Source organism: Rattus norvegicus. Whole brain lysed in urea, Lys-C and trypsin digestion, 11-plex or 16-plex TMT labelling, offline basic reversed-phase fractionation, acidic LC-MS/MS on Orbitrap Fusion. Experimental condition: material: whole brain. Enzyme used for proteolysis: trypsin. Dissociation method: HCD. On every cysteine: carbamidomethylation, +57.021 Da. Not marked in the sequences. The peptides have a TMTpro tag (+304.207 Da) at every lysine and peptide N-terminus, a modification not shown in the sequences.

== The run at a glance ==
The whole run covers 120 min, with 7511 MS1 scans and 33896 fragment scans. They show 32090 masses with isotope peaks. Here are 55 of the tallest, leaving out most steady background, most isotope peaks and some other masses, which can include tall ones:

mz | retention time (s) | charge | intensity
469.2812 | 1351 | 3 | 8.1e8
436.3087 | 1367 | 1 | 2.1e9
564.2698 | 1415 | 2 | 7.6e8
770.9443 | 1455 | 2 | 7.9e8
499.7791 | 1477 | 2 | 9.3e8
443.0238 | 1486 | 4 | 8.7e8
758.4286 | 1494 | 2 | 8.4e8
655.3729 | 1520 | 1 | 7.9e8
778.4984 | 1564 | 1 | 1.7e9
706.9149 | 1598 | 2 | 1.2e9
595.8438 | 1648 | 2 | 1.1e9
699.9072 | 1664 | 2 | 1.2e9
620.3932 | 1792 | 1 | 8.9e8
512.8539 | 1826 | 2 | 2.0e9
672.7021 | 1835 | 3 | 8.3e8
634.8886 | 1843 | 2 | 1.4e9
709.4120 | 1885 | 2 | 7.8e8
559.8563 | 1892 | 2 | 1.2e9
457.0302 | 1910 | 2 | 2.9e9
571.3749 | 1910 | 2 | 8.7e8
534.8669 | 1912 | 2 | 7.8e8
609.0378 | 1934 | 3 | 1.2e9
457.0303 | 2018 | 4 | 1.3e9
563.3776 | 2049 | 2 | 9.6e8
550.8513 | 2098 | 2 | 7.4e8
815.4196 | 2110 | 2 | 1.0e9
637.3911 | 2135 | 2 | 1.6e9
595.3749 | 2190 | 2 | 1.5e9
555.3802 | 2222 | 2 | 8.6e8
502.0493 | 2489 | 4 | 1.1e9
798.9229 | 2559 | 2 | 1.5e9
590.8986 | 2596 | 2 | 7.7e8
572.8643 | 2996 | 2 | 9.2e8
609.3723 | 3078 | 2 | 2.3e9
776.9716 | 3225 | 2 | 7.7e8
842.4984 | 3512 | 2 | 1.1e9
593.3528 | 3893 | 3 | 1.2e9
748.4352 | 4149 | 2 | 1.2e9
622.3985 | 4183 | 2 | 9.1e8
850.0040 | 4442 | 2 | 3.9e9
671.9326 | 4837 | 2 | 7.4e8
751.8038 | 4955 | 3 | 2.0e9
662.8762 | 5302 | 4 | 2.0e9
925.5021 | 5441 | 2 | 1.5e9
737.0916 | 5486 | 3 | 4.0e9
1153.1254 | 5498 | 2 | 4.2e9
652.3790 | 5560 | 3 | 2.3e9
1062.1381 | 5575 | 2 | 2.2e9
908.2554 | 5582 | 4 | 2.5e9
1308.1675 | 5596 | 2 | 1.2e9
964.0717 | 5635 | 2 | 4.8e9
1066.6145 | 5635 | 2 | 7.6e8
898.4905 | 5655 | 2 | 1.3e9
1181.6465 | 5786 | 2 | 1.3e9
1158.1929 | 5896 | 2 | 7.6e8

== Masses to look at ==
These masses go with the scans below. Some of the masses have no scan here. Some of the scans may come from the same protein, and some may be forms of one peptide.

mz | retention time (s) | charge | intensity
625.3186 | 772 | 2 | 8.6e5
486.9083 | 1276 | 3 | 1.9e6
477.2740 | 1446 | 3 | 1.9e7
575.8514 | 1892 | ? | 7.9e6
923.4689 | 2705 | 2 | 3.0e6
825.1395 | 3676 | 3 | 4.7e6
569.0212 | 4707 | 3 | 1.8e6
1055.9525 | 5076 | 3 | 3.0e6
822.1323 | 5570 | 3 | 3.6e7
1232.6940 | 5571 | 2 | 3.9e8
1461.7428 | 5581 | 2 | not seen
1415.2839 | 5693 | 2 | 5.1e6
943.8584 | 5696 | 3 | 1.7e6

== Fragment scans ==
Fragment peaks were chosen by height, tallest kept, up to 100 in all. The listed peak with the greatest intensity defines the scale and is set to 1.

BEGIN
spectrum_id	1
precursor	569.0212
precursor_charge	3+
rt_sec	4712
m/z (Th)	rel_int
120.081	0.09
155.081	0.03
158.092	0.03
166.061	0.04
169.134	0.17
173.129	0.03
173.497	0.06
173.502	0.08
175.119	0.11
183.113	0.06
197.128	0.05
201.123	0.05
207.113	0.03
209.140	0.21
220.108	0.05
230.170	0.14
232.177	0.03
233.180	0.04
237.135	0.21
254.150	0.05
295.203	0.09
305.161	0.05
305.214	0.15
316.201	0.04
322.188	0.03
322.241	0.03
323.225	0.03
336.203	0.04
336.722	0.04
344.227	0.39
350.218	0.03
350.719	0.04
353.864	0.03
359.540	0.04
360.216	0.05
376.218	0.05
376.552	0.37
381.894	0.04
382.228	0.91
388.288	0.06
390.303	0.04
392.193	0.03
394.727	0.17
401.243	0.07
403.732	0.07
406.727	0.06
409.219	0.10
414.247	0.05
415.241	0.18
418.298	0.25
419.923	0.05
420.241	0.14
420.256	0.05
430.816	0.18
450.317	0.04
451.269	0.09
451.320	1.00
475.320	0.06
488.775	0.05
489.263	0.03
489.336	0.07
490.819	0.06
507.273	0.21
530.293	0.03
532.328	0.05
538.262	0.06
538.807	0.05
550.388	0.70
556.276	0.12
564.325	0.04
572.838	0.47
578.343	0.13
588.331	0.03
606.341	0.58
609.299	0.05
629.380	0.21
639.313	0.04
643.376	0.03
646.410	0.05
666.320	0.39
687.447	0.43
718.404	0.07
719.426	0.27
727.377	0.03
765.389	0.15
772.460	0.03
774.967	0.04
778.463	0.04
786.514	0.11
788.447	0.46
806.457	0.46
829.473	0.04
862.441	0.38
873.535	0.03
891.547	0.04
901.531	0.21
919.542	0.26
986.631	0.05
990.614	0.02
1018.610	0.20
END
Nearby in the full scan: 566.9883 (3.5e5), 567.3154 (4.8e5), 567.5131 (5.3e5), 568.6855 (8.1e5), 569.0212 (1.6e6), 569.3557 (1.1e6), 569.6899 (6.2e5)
Proposed peptide: DSVLSLVHVK
Assignment confidence: 99%
Protein: C-Jun-amino-terminal kinase-interacting protein 3 (Mapk8ip3, E9PSK7)
Labelled peaks: int(LS-CO) at 173.129 | int(LS-H2O) at 183.113 | int(LS) at 201.123 | int(VH-CO) at 209.140 | int(VH) at 237.135 | whole tag at 305.214 | int(VHV) at 336.203 | y(3)(2+) at 344.227 | int(LVH) at 350.218 | b(1) at 420.241 | y(1) at 451.320 | b(2)-H2O at 489.263 | b(2) at 507.273 | y(2) at 550.388 | b(8)(2+) at 578.343 | b(3)-H2O at 588.331 | b(3) at 606.341 | y(3) at 687.447 | b(4) at 719.426 | a(5) at 778.463 | y(4) at 786.514 | b(5)-H2O at 788.447 | b(5) at 806.457 | a(6) at 891.547 | b(6)-H2O at 901.531 | b(6) at 919.542 | y(6) at 986.631 | a(7) at 990.614 | b(7) at 1018.610

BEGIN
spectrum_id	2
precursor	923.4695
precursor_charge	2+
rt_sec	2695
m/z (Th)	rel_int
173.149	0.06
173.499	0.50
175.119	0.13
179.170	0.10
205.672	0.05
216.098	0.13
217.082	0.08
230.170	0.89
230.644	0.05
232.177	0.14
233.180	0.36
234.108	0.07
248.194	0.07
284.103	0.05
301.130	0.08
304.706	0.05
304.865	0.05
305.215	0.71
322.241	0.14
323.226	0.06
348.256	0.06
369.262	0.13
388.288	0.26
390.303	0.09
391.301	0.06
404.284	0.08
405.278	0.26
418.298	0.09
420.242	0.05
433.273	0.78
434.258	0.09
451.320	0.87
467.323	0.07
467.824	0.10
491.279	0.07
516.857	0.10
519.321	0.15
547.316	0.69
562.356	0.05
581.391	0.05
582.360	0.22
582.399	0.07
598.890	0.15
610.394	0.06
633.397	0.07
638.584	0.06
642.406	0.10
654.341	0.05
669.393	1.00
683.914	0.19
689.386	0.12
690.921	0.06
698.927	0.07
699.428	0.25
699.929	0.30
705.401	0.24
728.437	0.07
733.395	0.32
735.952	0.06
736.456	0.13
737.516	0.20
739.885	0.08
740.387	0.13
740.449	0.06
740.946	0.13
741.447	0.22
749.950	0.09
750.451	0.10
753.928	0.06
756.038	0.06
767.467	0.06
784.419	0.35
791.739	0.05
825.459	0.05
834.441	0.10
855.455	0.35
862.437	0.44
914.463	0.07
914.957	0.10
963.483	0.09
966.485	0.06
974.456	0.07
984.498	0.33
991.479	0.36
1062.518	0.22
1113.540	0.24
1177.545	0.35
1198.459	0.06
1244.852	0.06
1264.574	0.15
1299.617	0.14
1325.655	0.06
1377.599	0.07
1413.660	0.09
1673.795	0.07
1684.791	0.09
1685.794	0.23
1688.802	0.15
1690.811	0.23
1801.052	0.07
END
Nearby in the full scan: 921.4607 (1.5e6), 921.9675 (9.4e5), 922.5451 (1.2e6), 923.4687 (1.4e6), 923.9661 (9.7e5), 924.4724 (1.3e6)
Proposed peptide: QNWEEADSMK
Assignment confidence: 99%
Protein: TNF receptor-associated factor (Traf3, A0A0G2K7X2)
Labelled peaks: int(NW) at 301.130 | whole tag at 305.215 | a(1) at 405.278 | b(1) at 433.273 | y(1) at 451.320 | a(2) at 519.321 | b(2) at 547.316 | y(2) at 582.360 | y(3) at 669.393 | a(3) at 705.401 | b(3) at 733.395 | y(4) at 784.419 | a(4) at 834.441 | y(5) at 855.455 | b(4) at 862.437 | precursor-H2O(2+) at 914.463 | precursor-NH3(2+) at 914.957 | a(5) at 963.483 | y(6)-H2O at 966.485 | b(5)-NH3 at 974.456 | y(6) at 984.498 | b(5) at 991.479 | b(6) at 1062.518 | y(7) at 1113.540 | b(7) at 1177.545 | b(8) at 1264.574 | y(8) at 1299.617 | b(9)-H2O at 1377.599 | y(9) at 1413.660

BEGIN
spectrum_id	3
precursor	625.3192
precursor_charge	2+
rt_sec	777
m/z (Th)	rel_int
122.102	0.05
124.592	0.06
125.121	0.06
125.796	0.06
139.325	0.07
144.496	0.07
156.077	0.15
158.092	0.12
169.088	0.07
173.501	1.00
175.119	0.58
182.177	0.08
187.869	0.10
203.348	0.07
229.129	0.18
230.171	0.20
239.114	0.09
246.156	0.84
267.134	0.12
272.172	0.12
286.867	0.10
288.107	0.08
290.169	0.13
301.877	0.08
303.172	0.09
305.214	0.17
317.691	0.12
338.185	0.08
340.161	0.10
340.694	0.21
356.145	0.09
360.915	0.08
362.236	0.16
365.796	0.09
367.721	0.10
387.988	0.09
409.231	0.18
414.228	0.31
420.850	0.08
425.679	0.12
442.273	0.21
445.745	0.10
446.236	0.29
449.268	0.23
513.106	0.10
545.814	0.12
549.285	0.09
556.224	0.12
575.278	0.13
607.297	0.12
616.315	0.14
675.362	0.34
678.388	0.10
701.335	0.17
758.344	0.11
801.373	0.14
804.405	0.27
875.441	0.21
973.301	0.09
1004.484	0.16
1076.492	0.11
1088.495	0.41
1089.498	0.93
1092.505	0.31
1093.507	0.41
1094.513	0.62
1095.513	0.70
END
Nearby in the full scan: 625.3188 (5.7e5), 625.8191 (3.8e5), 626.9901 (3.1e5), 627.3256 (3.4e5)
Proposed peptide: GSPEEAEAR
Assignment confidence: 99%
Protein: Carnosine synthase 1 (Carns1, A0ABK0L9C0)
Labelled peaks: y(1)-NH3 at 158.092 | y(1) at 175.119 | y(2)-NH3 at 229.129 | y(2) at 246.156 | whole tag at 305.214 | int(PEE) at 356.145 | b(1) at 362.236 | y(4) at 446.236 | b(2) at 449.268 | int(PEEAE) at 556.224 | y(5) at 575.278 | precursor-H2O(2+) at 616.315 | b(4) at 675.362 | y(7) at 801.373 | b(5) at 804.405 | b(6) at 875.441 | b(7) at 1004.484

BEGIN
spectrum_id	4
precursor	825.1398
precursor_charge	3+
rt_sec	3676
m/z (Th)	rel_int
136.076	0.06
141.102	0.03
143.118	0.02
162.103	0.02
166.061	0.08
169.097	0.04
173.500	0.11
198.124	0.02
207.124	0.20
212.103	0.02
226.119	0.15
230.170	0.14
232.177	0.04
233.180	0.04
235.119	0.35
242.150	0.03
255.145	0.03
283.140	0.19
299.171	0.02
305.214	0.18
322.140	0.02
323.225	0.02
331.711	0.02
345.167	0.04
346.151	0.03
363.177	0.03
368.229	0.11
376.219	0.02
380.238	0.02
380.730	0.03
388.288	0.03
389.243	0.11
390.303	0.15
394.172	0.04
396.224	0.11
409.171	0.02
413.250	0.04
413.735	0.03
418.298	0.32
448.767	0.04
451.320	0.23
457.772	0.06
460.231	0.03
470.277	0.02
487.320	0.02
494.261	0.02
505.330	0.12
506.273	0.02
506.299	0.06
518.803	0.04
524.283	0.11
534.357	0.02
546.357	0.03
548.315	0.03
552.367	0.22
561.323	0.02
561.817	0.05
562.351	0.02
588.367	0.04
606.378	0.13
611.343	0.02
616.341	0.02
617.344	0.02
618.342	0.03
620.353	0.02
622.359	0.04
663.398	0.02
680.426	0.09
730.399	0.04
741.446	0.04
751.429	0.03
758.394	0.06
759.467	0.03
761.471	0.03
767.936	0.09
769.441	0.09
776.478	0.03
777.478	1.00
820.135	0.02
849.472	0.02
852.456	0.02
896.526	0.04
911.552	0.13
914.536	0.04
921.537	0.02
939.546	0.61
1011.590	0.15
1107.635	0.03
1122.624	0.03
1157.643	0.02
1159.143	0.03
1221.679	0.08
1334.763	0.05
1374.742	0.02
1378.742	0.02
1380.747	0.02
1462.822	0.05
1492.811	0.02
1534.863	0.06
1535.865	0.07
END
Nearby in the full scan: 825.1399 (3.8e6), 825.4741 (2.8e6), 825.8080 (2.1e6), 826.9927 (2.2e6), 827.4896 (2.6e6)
Proposed peptide: ISTYGLPAGGIQPHPQTK
Assignment confidence: 99%
Protein: CD2-associated protein (Cd2ap, F1LRS8)
Labelled peaks: imm Y at 136.076 | int(PA-CO) at 141.102 | int(PA) at 169.097 | int(QP-CO) at 198.124 | int(PH-CO) at 207.124 | int(QP) at 226.119 | int(PH) at 235.119 | int(IQ) at 242.150 | int(PAGG) at 283.140 | int(GIQ) at 299.171 | whole tag at 305.214 | int(TYG) at 322.140 | y(3)-H2O(2+) at 331.711 | int(QPH) at 363.177 | y(4)-H2O(2+) at 380.238 | y(4)-NH3(2+) at 380.730 | y(4)(2+) at 389.243 | a(1) at 390.303 | int(GIQP) at 396.224 | int(STYG) at 409.171 | b(1) at 418.298 | y(5)-H2O(2+) at 448.767 | y(1) at 451.320 | y(5)(2+) at 457.772 | int(QPHP) at 460.231 | b(2)-H2O at 487.320 | b(2) at 505.330 | y(6)(2+) at 506.299 | int(PAGGIQ) at 524.283 | y(2)-H2O at 534.357 | y(2) at 552.367 | y(7)-H2O(2+) at 561.323 | y(7)-NH3(2+) at 561.817 | b(3)-H2O at 588.367 | b(3) at 606.378 | y(3)-NH3 at 663.398 | y(3) at 680.426 | a(4) at 741.446 | b(4)-H2O at 751.429 | y(4)-H2O at 759.467 | y(12)(2+) at 767.936 | b(4) at 769.441 | y(4) at 777.478 | y(5)-H2O at 896.526 | a(6) at 911.552 | y(5) at 914.536 | b(6)-H2O at 921.537 | b(6) at 939.546 | y(6) at 1011.590 | b(8) at 1107.635 | y(7)-NH3 at 1122.624 | b(10) at 1221.679 | b(11) at 1334.763 | b(12) at 1462.822 | y(12) at 1534.863 | y(12) iso1 at 1535.865

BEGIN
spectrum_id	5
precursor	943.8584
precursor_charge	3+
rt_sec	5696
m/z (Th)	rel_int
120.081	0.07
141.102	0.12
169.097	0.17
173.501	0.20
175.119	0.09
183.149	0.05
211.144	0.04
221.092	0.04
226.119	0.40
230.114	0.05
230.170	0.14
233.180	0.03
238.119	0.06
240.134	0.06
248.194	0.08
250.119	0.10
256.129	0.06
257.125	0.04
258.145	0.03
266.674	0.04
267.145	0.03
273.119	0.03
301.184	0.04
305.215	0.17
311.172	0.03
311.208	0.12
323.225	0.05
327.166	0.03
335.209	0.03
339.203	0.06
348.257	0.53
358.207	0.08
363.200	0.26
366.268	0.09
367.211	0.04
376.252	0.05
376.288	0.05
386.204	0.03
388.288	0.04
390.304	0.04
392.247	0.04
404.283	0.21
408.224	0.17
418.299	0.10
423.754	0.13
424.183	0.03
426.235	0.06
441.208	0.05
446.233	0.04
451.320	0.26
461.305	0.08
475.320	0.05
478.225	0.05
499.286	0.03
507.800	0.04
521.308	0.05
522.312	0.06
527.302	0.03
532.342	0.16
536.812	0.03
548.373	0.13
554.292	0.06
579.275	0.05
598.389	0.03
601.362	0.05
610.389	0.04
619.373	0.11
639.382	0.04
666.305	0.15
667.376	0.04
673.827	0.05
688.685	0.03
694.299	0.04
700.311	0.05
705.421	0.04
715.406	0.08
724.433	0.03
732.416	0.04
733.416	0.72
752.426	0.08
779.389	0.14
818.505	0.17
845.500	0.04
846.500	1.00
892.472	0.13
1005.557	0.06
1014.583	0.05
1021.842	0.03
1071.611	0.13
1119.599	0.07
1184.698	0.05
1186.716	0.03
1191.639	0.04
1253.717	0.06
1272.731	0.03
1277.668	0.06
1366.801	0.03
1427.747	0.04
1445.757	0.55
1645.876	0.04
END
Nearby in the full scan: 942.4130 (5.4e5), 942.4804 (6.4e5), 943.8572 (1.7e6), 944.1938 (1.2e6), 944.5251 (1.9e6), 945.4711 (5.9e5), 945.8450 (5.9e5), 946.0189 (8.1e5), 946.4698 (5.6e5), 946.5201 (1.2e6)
Proposed peptide: VGASNLPAGISLPASANLLLSTDSTR
Assignment confidence: 99%
Protein: Amino acid transporter heavy chain SLC3A2 (Slc3a2, Q794F9)
Labelled peaks: int(PA-CO) at 141.102 | int(PA) at 169.097 | y(1) at 175.119 | int(LP-CO) at 183.149 | int(LP) at 211.144 | int(PAG) at 226.119 | int(ASA) at 230.114 | int(PAS-H2O) at 238.119 | int(GIS-H2O) at 240.134 | int(PAS) at 256.129 | int(GIS) at 258.145 | int(ASN) at 273.119 | whole tag at 305.215 | int(PASA) at 327.166 | int(LPAG) at 339.203 | y(3) at 363.200 | a(1) at 376.288 | int(ASNL) at 386.204 | b(1) at 404.283 | int(PAGIS) at 426.235 | int(PASAN) at 441.208 | b(2) at 461.305 | y(4) at 478.225 | b(3) at 532.342 | int(PASANL) at 554.292 | y(5) at 579.275 | b(4)-H2O at 601.362 | b(4) at 619.373 | y(6) at 666.305 | a(5) at 705.421 | b(5)-H2O at 715.406 | b(5) at 733.416 | y(7) at 779.389 | a(6) at 818.505 | b(6) at 846.500 | y(8) at 892.472 | y(9) at 1005.557 | b(8) at 1014.583 | b(9) at 1071.611 | y(10) at 1119.599 | b(10) at 1184.698 | b(11)-H2O at 1253.717 | y(12) at 1277.668 | b(12)-H2O at 1366.801 | y(14)-H2O at 1427.747 | y(14) at 1445.757 | y(16) at 1645.876

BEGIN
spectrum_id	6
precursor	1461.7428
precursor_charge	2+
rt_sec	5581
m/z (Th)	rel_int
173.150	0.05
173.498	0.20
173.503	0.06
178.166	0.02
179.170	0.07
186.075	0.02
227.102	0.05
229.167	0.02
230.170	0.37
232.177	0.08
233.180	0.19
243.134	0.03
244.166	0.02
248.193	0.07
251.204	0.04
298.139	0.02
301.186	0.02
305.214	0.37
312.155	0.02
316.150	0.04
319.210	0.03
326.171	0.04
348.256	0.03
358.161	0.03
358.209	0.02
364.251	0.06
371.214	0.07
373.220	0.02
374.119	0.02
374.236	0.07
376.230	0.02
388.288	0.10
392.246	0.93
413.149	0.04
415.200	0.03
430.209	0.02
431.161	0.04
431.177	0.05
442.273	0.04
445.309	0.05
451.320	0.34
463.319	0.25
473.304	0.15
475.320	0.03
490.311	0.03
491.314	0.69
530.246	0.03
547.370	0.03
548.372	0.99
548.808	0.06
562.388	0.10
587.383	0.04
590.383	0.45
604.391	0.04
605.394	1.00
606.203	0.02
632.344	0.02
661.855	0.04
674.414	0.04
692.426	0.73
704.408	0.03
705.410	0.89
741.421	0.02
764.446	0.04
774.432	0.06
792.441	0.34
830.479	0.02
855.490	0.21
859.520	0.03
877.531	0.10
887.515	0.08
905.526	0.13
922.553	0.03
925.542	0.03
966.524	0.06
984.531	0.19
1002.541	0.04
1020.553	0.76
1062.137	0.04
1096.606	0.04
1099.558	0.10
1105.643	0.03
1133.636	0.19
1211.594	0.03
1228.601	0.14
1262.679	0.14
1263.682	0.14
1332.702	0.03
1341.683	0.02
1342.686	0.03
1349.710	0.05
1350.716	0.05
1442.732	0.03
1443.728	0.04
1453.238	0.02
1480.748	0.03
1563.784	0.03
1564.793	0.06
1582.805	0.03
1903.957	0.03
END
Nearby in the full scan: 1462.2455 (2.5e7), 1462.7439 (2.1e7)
Proposed peptide: SVVDSLDIESMTIEDEYSGPK
Assignment confidence: 99%
Protein: Serine/threonine-protein phosphatase 5 (Ppp5c, P53042)
Labelled peaks: int(IE) at 243.134 | int(DSL-H2O) at 298.139 | whole tag at 305.214 | int(DSL) at 316.150 | int(DIE) at 358.161 | a(1) at 364.251 | int(EDE) at 374.119 | b(1) at 392.246 | int(DSLD) at 431.177 | y(1) at 451.320 | a(2) at 463.319 | b(2)-H2O at 473.304 | b(2) at 491.314 | y(2) at 548.372 | a(3) at 562.388 | y(3)-H2O at 587.383 | b(3) at 590.383 | y(3) at 605.394 | y(4)-H2O at 674.414 | y(4) at 692.426 | b(4) at 705.410 | a(5) at 764.446 | b(5)-H2O at 774.432 | b(5) at 792.441 | y(5) at 855.490 | a(6) at 877.531 | b(6)-H2O at 887.515 | b(6) at 905.526 | y(6)-H2O at 966.524 | y(6) at 984.531 | b(7)-H2O at 1002.541 | b(7) at 1020.553 | y(7) at 1099.558 | a(8) at 1105.643 | b(8) at 1133.636 | y(8) at 1228.601 | b(9) at 1262.679 | b(9) iso1 at 1263.682 | y(9) at 1341.683 | y(9) iso1 at 1342.686 | b(10) at 1349.710 | b(10) iso1 at 1350.716 | y(10) at 1442.732 | y(10) iso1 at 1443.728 | precursor-NH3(2+) at 1453.238 | b(11) at 1480.748 | b(12)-H2O at 1563.784

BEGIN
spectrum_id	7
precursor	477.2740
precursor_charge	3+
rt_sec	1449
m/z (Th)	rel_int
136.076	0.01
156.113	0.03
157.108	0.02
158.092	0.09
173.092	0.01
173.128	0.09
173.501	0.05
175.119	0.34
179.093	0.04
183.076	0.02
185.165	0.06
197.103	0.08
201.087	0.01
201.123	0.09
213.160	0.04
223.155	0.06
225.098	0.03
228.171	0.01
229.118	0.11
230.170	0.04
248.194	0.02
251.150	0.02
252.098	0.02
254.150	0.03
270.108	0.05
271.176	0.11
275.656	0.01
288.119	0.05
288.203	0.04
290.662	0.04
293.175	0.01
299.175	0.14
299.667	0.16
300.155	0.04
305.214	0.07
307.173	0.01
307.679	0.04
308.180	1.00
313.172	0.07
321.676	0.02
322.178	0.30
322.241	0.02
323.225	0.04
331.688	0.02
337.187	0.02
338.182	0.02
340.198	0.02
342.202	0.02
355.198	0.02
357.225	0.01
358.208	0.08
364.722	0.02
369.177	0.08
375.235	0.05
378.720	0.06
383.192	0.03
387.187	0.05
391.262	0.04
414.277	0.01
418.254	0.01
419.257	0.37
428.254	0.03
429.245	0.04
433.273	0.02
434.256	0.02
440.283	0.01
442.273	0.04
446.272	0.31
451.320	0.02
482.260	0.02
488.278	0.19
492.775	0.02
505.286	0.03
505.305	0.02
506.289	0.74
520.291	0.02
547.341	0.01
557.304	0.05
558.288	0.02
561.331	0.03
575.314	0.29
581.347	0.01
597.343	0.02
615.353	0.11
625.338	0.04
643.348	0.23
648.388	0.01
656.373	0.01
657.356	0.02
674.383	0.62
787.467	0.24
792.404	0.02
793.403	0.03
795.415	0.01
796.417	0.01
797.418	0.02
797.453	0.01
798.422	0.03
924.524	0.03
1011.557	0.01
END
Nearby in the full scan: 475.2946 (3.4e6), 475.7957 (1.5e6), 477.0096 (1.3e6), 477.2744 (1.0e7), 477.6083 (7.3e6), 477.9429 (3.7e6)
Proposed peptide: NSHIVEASIR
Assignment confidence: 99%
Protein: G protein-activated inward rectifier potassium channel 2 (Kcnj6, P48550) (or a close relative)
Labelled peaks: y(1)-H2O at 157.108 | y(1)-NH3 at 158.092 | int(EA-CO) at 173.092 | int(SI-CO) at 173.128 | y(1) at 175.119 | int(EA-H2O) at 183.076 | int(IV-CO) at 185.165 | int(SH-CO) at 197.103 | int(EA) at 201.087 | int(SI) at 201.123 | int(IV) at 213.160 | int(HI-CO) at 223.155 | int(SH) at 225.098 | int(VE) at 229.118 | int(HI) at 251.150 | int(EAS-H2O) at 270.108 | y(2)-NH3 at 271.176 | int(EAS) at 288.119 | y(2) at 288.203 | int(VEA) at 300.155 | whole tag at 305.214 | b(3)-H2O(2+) at 313.172 | b(3)(2+) at 322.178 | int(SHI) at 338.182 | int(IVE) at 342.202 | y(3)-H2O at 357.225 | y(3)-NH3 at 358.208 | y(3) at 375.235 | b(4)(2+) at 378.720 | int(VEAS) at 387.187 | a(1) at 391.262 | b(1) at 419.257 | b(5)(2+) at 428.254 | y(4)-NH3 at 429.245 | y(4) at 446.272 | b(2)-H2O at 488.278 | b(6)(2+) at 492.775 | b(2) at 506.289 | y(5)-H2O at 557.304 | y(5)-NH3 at 558.288 | y(5) at 575.314 | a(3) at 615.353 | b(3)-H2O at 625.338 | b(3) at 643.348 | y(6)-H2O at 656.373 | y(6)-NH3 at 657.356 | y(6) at 674.383 | y(7) at 787.467 | y(8) at 924.524 | y(9) at 1011.557

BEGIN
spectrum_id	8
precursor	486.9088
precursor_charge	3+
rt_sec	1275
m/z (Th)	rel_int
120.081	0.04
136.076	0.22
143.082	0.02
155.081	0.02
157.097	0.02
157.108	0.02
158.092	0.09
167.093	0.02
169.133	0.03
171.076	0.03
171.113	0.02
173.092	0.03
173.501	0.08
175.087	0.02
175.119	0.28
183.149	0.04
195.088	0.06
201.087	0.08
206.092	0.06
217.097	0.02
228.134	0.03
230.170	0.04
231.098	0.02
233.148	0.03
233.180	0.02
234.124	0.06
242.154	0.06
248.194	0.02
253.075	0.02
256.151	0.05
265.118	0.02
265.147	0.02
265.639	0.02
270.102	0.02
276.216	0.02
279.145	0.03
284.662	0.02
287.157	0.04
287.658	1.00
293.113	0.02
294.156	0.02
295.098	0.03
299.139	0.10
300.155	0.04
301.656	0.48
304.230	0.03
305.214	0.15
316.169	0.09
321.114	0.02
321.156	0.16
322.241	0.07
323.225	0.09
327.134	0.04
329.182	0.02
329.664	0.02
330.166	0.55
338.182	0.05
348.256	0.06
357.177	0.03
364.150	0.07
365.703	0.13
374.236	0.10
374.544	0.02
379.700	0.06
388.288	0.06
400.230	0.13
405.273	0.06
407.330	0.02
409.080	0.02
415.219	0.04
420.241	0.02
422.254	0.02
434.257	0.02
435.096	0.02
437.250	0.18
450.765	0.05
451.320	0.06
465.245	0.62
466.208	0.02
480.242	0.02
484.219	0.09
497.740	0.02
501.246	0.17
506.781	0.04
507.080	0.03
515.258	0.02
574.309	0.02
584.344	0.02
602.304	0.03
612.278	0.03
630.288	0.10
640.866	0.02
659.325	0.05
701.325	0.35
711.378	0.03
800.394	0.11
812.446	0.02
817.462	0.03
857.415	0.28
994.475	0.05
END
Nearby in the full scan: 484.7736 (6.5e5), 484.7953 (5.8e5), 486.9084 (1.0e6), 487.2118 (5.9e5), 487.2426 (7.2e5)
Proposed peptide: CHGVAEYYR
Assignment confidence: 99%
Protein: Mitochondrial nicotinamide adenine dinucleotide transporter SLC25A51 (Slc25a51, Q52KK3)
Labelled peaks: imm Y at 136.076 | int(GV) at 157.097 | y(1)-H2O at 157.108 | y(1)-NH3 at 158.092 | int(HG-CO) at 167.093 | int(VA) at 171.113 | int(AE-CO) at 173.092 | y(1) at 175.119 | int(HG) at 195.088 | int(AE) at 201.087 | int(GVA) at 228.134 | int(EY-CO) at 265.118 | int(EY) at 293.113 | int(HGV) at 294.156 | int(YY-CO) at 299.139 | int(VAE) at 300.155 | b(2)(2+) at 301.656 | whole tag at 305.214 | y(2)-NH3 at 321.156 | int(YY) at 327.134 | b(3)(2+) at 330.166 | y(2) at 338.182 | int(GVAE) at 357.177 | int(AEY) at 364.150 | b(4)(2+) at 379.700 | b(5)(2+) at 415.219 | a(1) at 437.250 | b(1) at 465.245 | y(3)-NH3 at 484.219 | y(8)(2+) at 497.740 | y(3) at 501.246 | a(2) at 574.309 | b(2) at 602.304 | y(4)-H2O at 612.278 | y(4) at 630.288 | b(3) at 659.325 | y(5) at 701.325 | y(6) at 800.394 | y(7) at 857.415 | y(8) at 994.475

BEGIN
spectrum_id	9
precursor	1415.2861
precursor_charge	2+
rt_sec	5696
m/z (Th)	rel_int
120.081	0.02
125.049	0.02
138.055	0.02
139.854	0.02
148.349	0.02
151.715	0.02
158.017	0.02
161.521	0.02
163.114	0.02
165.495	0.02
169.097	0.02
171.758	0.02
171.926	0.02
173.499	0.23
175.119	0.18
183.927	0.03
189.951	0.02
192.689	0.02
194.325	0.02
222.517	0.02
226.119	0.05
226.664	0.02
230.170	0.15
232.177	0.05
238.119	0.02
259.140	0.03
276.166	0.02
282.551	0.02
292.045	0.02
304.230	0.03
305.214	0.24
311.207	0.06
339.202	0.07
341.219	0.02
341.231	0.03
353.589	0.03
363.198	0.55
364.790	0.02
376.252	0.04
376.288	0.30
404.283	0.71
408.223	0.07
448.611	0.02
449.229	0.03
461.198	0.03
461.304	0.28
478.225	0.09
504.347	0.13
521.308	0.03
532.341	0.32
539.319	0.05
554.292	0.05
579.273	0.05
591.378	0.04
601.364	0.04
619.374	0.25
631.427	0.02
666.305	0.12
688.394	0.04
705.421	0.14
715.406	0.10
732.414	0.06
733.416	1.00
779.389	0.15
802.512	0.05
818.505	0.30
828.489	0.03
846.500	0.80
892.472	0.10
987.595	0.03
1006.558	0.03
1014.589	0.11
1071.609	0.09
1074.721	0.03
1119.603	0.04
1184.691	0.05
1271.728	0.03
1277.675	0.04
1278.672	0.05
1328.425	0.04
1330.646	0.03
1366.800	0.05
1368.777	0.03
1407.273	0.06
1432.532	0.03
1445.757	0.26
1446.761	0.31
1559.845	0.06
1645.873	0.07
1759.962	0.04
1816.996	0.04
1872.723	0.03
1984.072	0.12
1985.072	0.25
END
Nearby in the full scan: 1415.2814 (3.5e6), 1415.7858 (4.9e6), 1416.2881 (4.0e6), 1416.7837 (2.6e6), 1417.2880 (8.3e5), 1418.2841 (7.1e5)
Same neutral mass as scan 5, in a different charge state and at about the same time. The peaks in common include that scan's y(5), y(6), y(7), y(8), y(10), y(12), y(14) and y(16).
Proposed peptide: VGASNLPAGISLPASANLLLSTDSTR
Assignment confidence: 99%
Protein: Amino acid transporter heavy chain SLC3A2 (Slc3a2, Q794F9)
Labelled peaks: int(PA) at 169.097 | y(1) at 175.119 | int(PAG) at 226.119 | y(2)-NH3 at 259.140 | y(2) at 276.166 | whole tag at 305.214 | int(LPAG) at 339.202 | int(NLL) at 341.219 | y(3) at 363.198 | a(1) at 376.288 | b(1) at 404.283 | y(4)-NH3 at 461.198 | b(2) at 461.304 | y(4) at 478.225 | a(3) at 504.347 | b(3) at 532.341 | int(PAGISL) at 539.319 | int(PASANL) at 554.292 | y(5) at 579.273 | a(4) at 591.378 | b(4)-H2O at 601.364 | b(4) at 619.374 | y(6) at 666.305 | a(5) at 705.421 | b(5)-H2O at 715.406 | b(5) at 733.416 | y(7) at 779.389 | a(6) at 818.505 | b(6)-H2O at 828.489 | b(6) at 846.500 | y(8) at 892.472 | b(8) at 1014.589 | b(9) at 1071.609 | y(10) at 1119.603 | b(10) at 1184.691 | b(11) at 1271.728 | y(12) at 1277.675 | y(12) iso1 at 1278.672 | b(12)-H2O at 1366.800 | y(14) at 1445.757 | y(14) iso1 at 1446.761 | y(16) at 1645.873 | y(20) at 1984.072 | y(20) iso1 at 1985.072

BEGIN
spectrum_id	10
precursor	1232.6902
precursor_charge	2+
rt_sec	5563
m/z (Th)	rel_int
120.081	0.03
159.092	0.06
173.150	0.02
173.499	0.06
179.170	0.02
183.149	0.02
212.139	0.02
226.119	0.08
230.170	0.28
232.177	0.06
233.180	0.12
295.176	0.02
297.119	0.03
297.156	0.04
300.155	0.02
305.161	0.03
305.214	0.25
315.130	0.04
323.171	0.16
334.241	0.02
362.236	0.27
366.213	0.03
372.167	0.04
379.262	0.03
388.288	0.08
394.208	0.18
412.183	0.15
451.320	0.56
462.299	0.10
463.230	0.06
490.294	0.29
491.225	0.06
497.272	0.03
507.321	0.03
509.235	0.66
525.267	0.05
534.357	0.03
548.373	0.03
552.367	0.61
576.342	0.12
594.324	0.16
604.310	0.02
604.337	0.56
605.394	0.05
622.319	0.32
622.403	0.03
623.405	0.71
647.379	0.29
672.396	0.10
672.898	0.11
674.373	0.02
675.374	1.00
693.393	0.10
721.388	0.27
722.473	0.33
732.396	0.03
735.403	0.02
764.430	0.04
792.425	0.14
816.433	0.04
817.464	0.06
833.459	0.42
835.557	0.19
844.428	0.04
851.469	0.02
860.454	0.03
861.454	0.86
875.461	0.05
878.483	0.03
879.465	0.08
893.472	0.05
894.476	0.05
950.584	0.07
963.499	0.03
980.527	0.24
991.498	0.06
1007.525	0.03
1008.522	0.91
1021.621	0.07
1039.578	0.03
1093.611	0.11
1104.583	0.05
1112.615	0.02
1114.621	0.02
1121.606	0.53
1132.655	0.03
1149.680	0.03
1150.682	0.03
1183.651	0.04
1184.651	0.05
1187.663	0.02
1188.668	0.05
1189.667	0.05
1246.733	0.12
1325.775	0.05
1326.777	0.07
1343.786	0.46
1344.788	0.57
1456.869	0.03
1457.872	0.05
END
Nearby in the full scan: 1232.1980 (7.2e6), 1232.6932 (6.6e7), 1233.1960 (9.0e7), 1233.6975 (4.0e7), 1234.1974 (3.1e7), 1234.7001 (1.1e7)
Proposed peptide: GQNAWFLPPQADIVATK
Assignment confidence: 99%
Protein: Amino acid transporter heavy chain SLC3A2 (Slc3a2, Q794F9)
Labelled peaks: imm F at 120.081 | imm W at 159.092 | int(PQ) at 226.119 | int(PQA) at 297.156 | int(ADI) at 300.155 | whole tag at 305.214 | int(QAD) at 315.130 | int(PPQ) at 323.171 | a(1) at 334.241 | b(1) at 362.236 | int(NAW) at 372.167 | int(PPQA) at 394.208 | int(PQAD) at 412.183 | y(1) at 451.320 | a(2) at 462.299 | b(2) at 490.294 | int(PPQAD) at 509.235 | int(PQADI) at 525.267 | y(2)-H2O at 534.357 | y(2) at 552.367 | a(3) at 576.342 | b(3) at 604.337 | y(3)-H2O at 605.394 | int(PPQADI) at 622.319 | y(3) at 623.405 | a(4) at 647.379 | y(10)(2+) at 672.396 | y(10)(2+) iso1 at 672.898 | b(4) at 675.374 | y(4) at 722.473 | a(5) at 833.459 | y(5) at 835.557 | b(5)-NH3 at 844.428 | b(5) at 861.454 | y(6) at 950.584 | a(6) at 980.527 | b(6)-NH3 at 991.498 | b(6) at 1008.522 | y(7) at 1021.621 | a(7) at 1093.611 | b(7)-NH3 at 1104.583 | b(7) at 1121.606 | y(8)-NH3 at 1132.655 | y(8) at 1149.680 | y(8) iso1 at 1150.682 | y(9) at 1246.733 | y(10)-H2O at 1325.775 | y(10)-H2O iso1 at 1326.777 | y(10) at 1343.786 | y(10) iso1 at 1344.788 | y(11) at 1456.869 | y(11) iso1 at 1457.872

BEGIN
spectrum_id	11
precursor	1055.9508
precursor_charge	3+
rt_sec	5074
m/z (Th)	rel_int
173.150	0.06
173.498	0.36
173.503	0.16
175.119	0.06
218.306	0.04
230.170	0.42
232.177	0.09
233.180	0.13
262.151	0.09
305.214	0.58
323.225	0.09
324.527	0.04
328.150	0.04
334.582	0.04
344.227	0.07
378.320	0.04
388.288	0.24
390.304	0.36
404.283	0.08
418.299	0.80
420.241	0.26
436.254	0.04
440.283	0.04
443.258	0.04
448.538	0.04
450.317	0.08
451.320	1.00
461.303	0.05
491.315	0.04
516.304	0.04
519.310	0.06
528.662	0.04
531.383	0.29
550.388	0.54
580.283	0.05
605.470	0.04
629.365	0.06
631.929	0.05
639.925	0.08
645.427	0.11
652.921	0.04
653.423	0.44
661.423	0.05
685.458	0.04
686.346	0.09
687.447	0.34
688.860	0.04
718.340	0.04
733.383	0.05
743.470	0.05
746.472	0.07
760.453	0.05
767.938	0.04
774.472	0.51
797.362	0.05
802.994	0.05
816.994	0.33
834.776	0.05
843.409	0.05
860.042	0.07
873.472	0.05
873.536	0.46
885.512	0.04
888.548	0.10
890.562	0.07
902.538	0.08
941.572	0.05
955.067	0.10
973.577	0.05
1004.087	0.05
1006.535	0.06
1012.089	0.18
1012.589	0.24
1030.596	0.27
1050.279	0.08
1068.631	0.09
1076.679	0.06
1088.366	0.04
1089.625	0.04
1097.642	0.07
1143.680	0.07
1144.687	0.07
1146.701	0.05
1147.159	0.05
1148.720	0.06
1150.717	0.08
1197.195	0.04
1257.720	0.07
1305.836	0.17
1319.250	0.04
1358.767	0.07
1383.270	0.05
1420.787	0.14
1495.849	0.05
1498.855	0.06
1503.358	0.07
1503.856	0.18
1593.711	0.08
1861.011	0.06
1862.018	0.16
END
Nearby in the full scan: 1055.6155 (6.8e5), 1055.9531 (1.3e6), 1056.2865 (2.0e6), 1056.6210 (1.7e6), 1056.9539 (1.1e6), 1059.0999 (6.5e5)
Proposed peptide: IINEVKPTEIYNLGAQSHVK
Assignment confidence: 99%
Protein: GDP-mannose 4,6 dehydratase (Gmds, F7FFK9)
Labelled peaks: whole tag at 305.214 | int(PTE) at 328.150 | y(3)(2+) at 344.227 | a(1) at 390.304 | b(1) at 418.299 | y(5)-NH3(2+) at 443.258 | y(1) at 451.320 | b(2) at 531.383 | y(2) at 550.388 | y(9)(2+) at 629.365 | b(3) at 645.427 | b(6)(2+) at 653.423 | int(EVK) at 661.423 | y(3) at 687.447 | int(PTEIYN) at 718.340 | b(8)-H2O(2+) at 743.470 | a(4) at 746.472 | int(KPTE) at 760.453 | b(4) at 774.472 | b(9)(2+) at 816.994 | y(13)-H2O(2+) at 873.472 | b(5) at 873.536 | y(5)-NH3 at 885.512 | y(5) at 902.538 | b(11)(2+) at 955.067 | y(6) at 973.577 | b(12)(2+) at 1012.089 | y(7)-H2O at 1012.589 | y(7) at 1030.596 | precursor-NH3(3+) at 1050.279 | b(13)(2+) at 1068.631 | y(8) at 1143.680 | y(8) iso1 at 1144.687 | y(15)(2+) at 1147.159 | y(9) at 1257.720 | b(6) at 1305.836 | y(10) at 1420.787 | y(14) at 1861.011

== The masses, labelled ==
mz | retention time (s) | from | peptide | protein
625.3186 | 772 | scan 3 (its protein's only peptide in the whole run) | GSPEEAEAR | Carns1 (rests on one peptide)
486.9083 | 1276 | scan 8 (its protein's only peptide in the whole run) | CHGVAEYYR | Slc25a51 (rests on one peptide)
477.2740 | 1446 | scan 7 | NSHIVEASIR | Kcnj6 (or a close relative)
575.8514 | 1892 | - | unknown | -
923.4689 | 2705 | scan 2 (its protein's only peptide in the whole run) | QNWEEADSMK | Traf3 (rests on one peptide)
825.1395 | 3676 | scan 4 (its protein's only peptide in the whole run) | ISTYGLPAGGIQPHPQTK | Cd2ap (rests on one peptide)
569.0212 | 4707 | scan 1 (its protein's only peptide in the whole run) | DSVLSLVHVK | Mapk8ip3 (rests on one peptide)
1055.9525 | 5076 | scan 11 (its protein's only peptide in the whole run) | IINEVKPTEIYNLGAQSHVK | Gmds (rests on one peptide)
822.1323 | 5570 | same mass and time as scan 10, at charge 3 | GQNAWFLPPQADIVATK | Slc3a2
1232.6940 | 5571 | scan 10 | GQNAWFLPPQADIVATK | Slc3a2
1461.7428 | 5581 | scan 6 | SVVDSLDIESMTIEDEYSGPK | Ppp5c
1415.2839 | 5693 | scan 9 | VGASNLPAGISLPASANLLLSTDSTR | Slc3a2
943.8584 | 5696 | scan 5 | VGASNLPAGISLPASANLLLSTDSTR | Slc3a2

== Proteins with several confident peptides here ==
- Scans 5, 9 and 10: 2 peptides of Amino acid transporter heavy chain SLC3A2 (Slc3a2, Q794F9). These scans cover residues 207-223 and 472-497 of its 527 residues.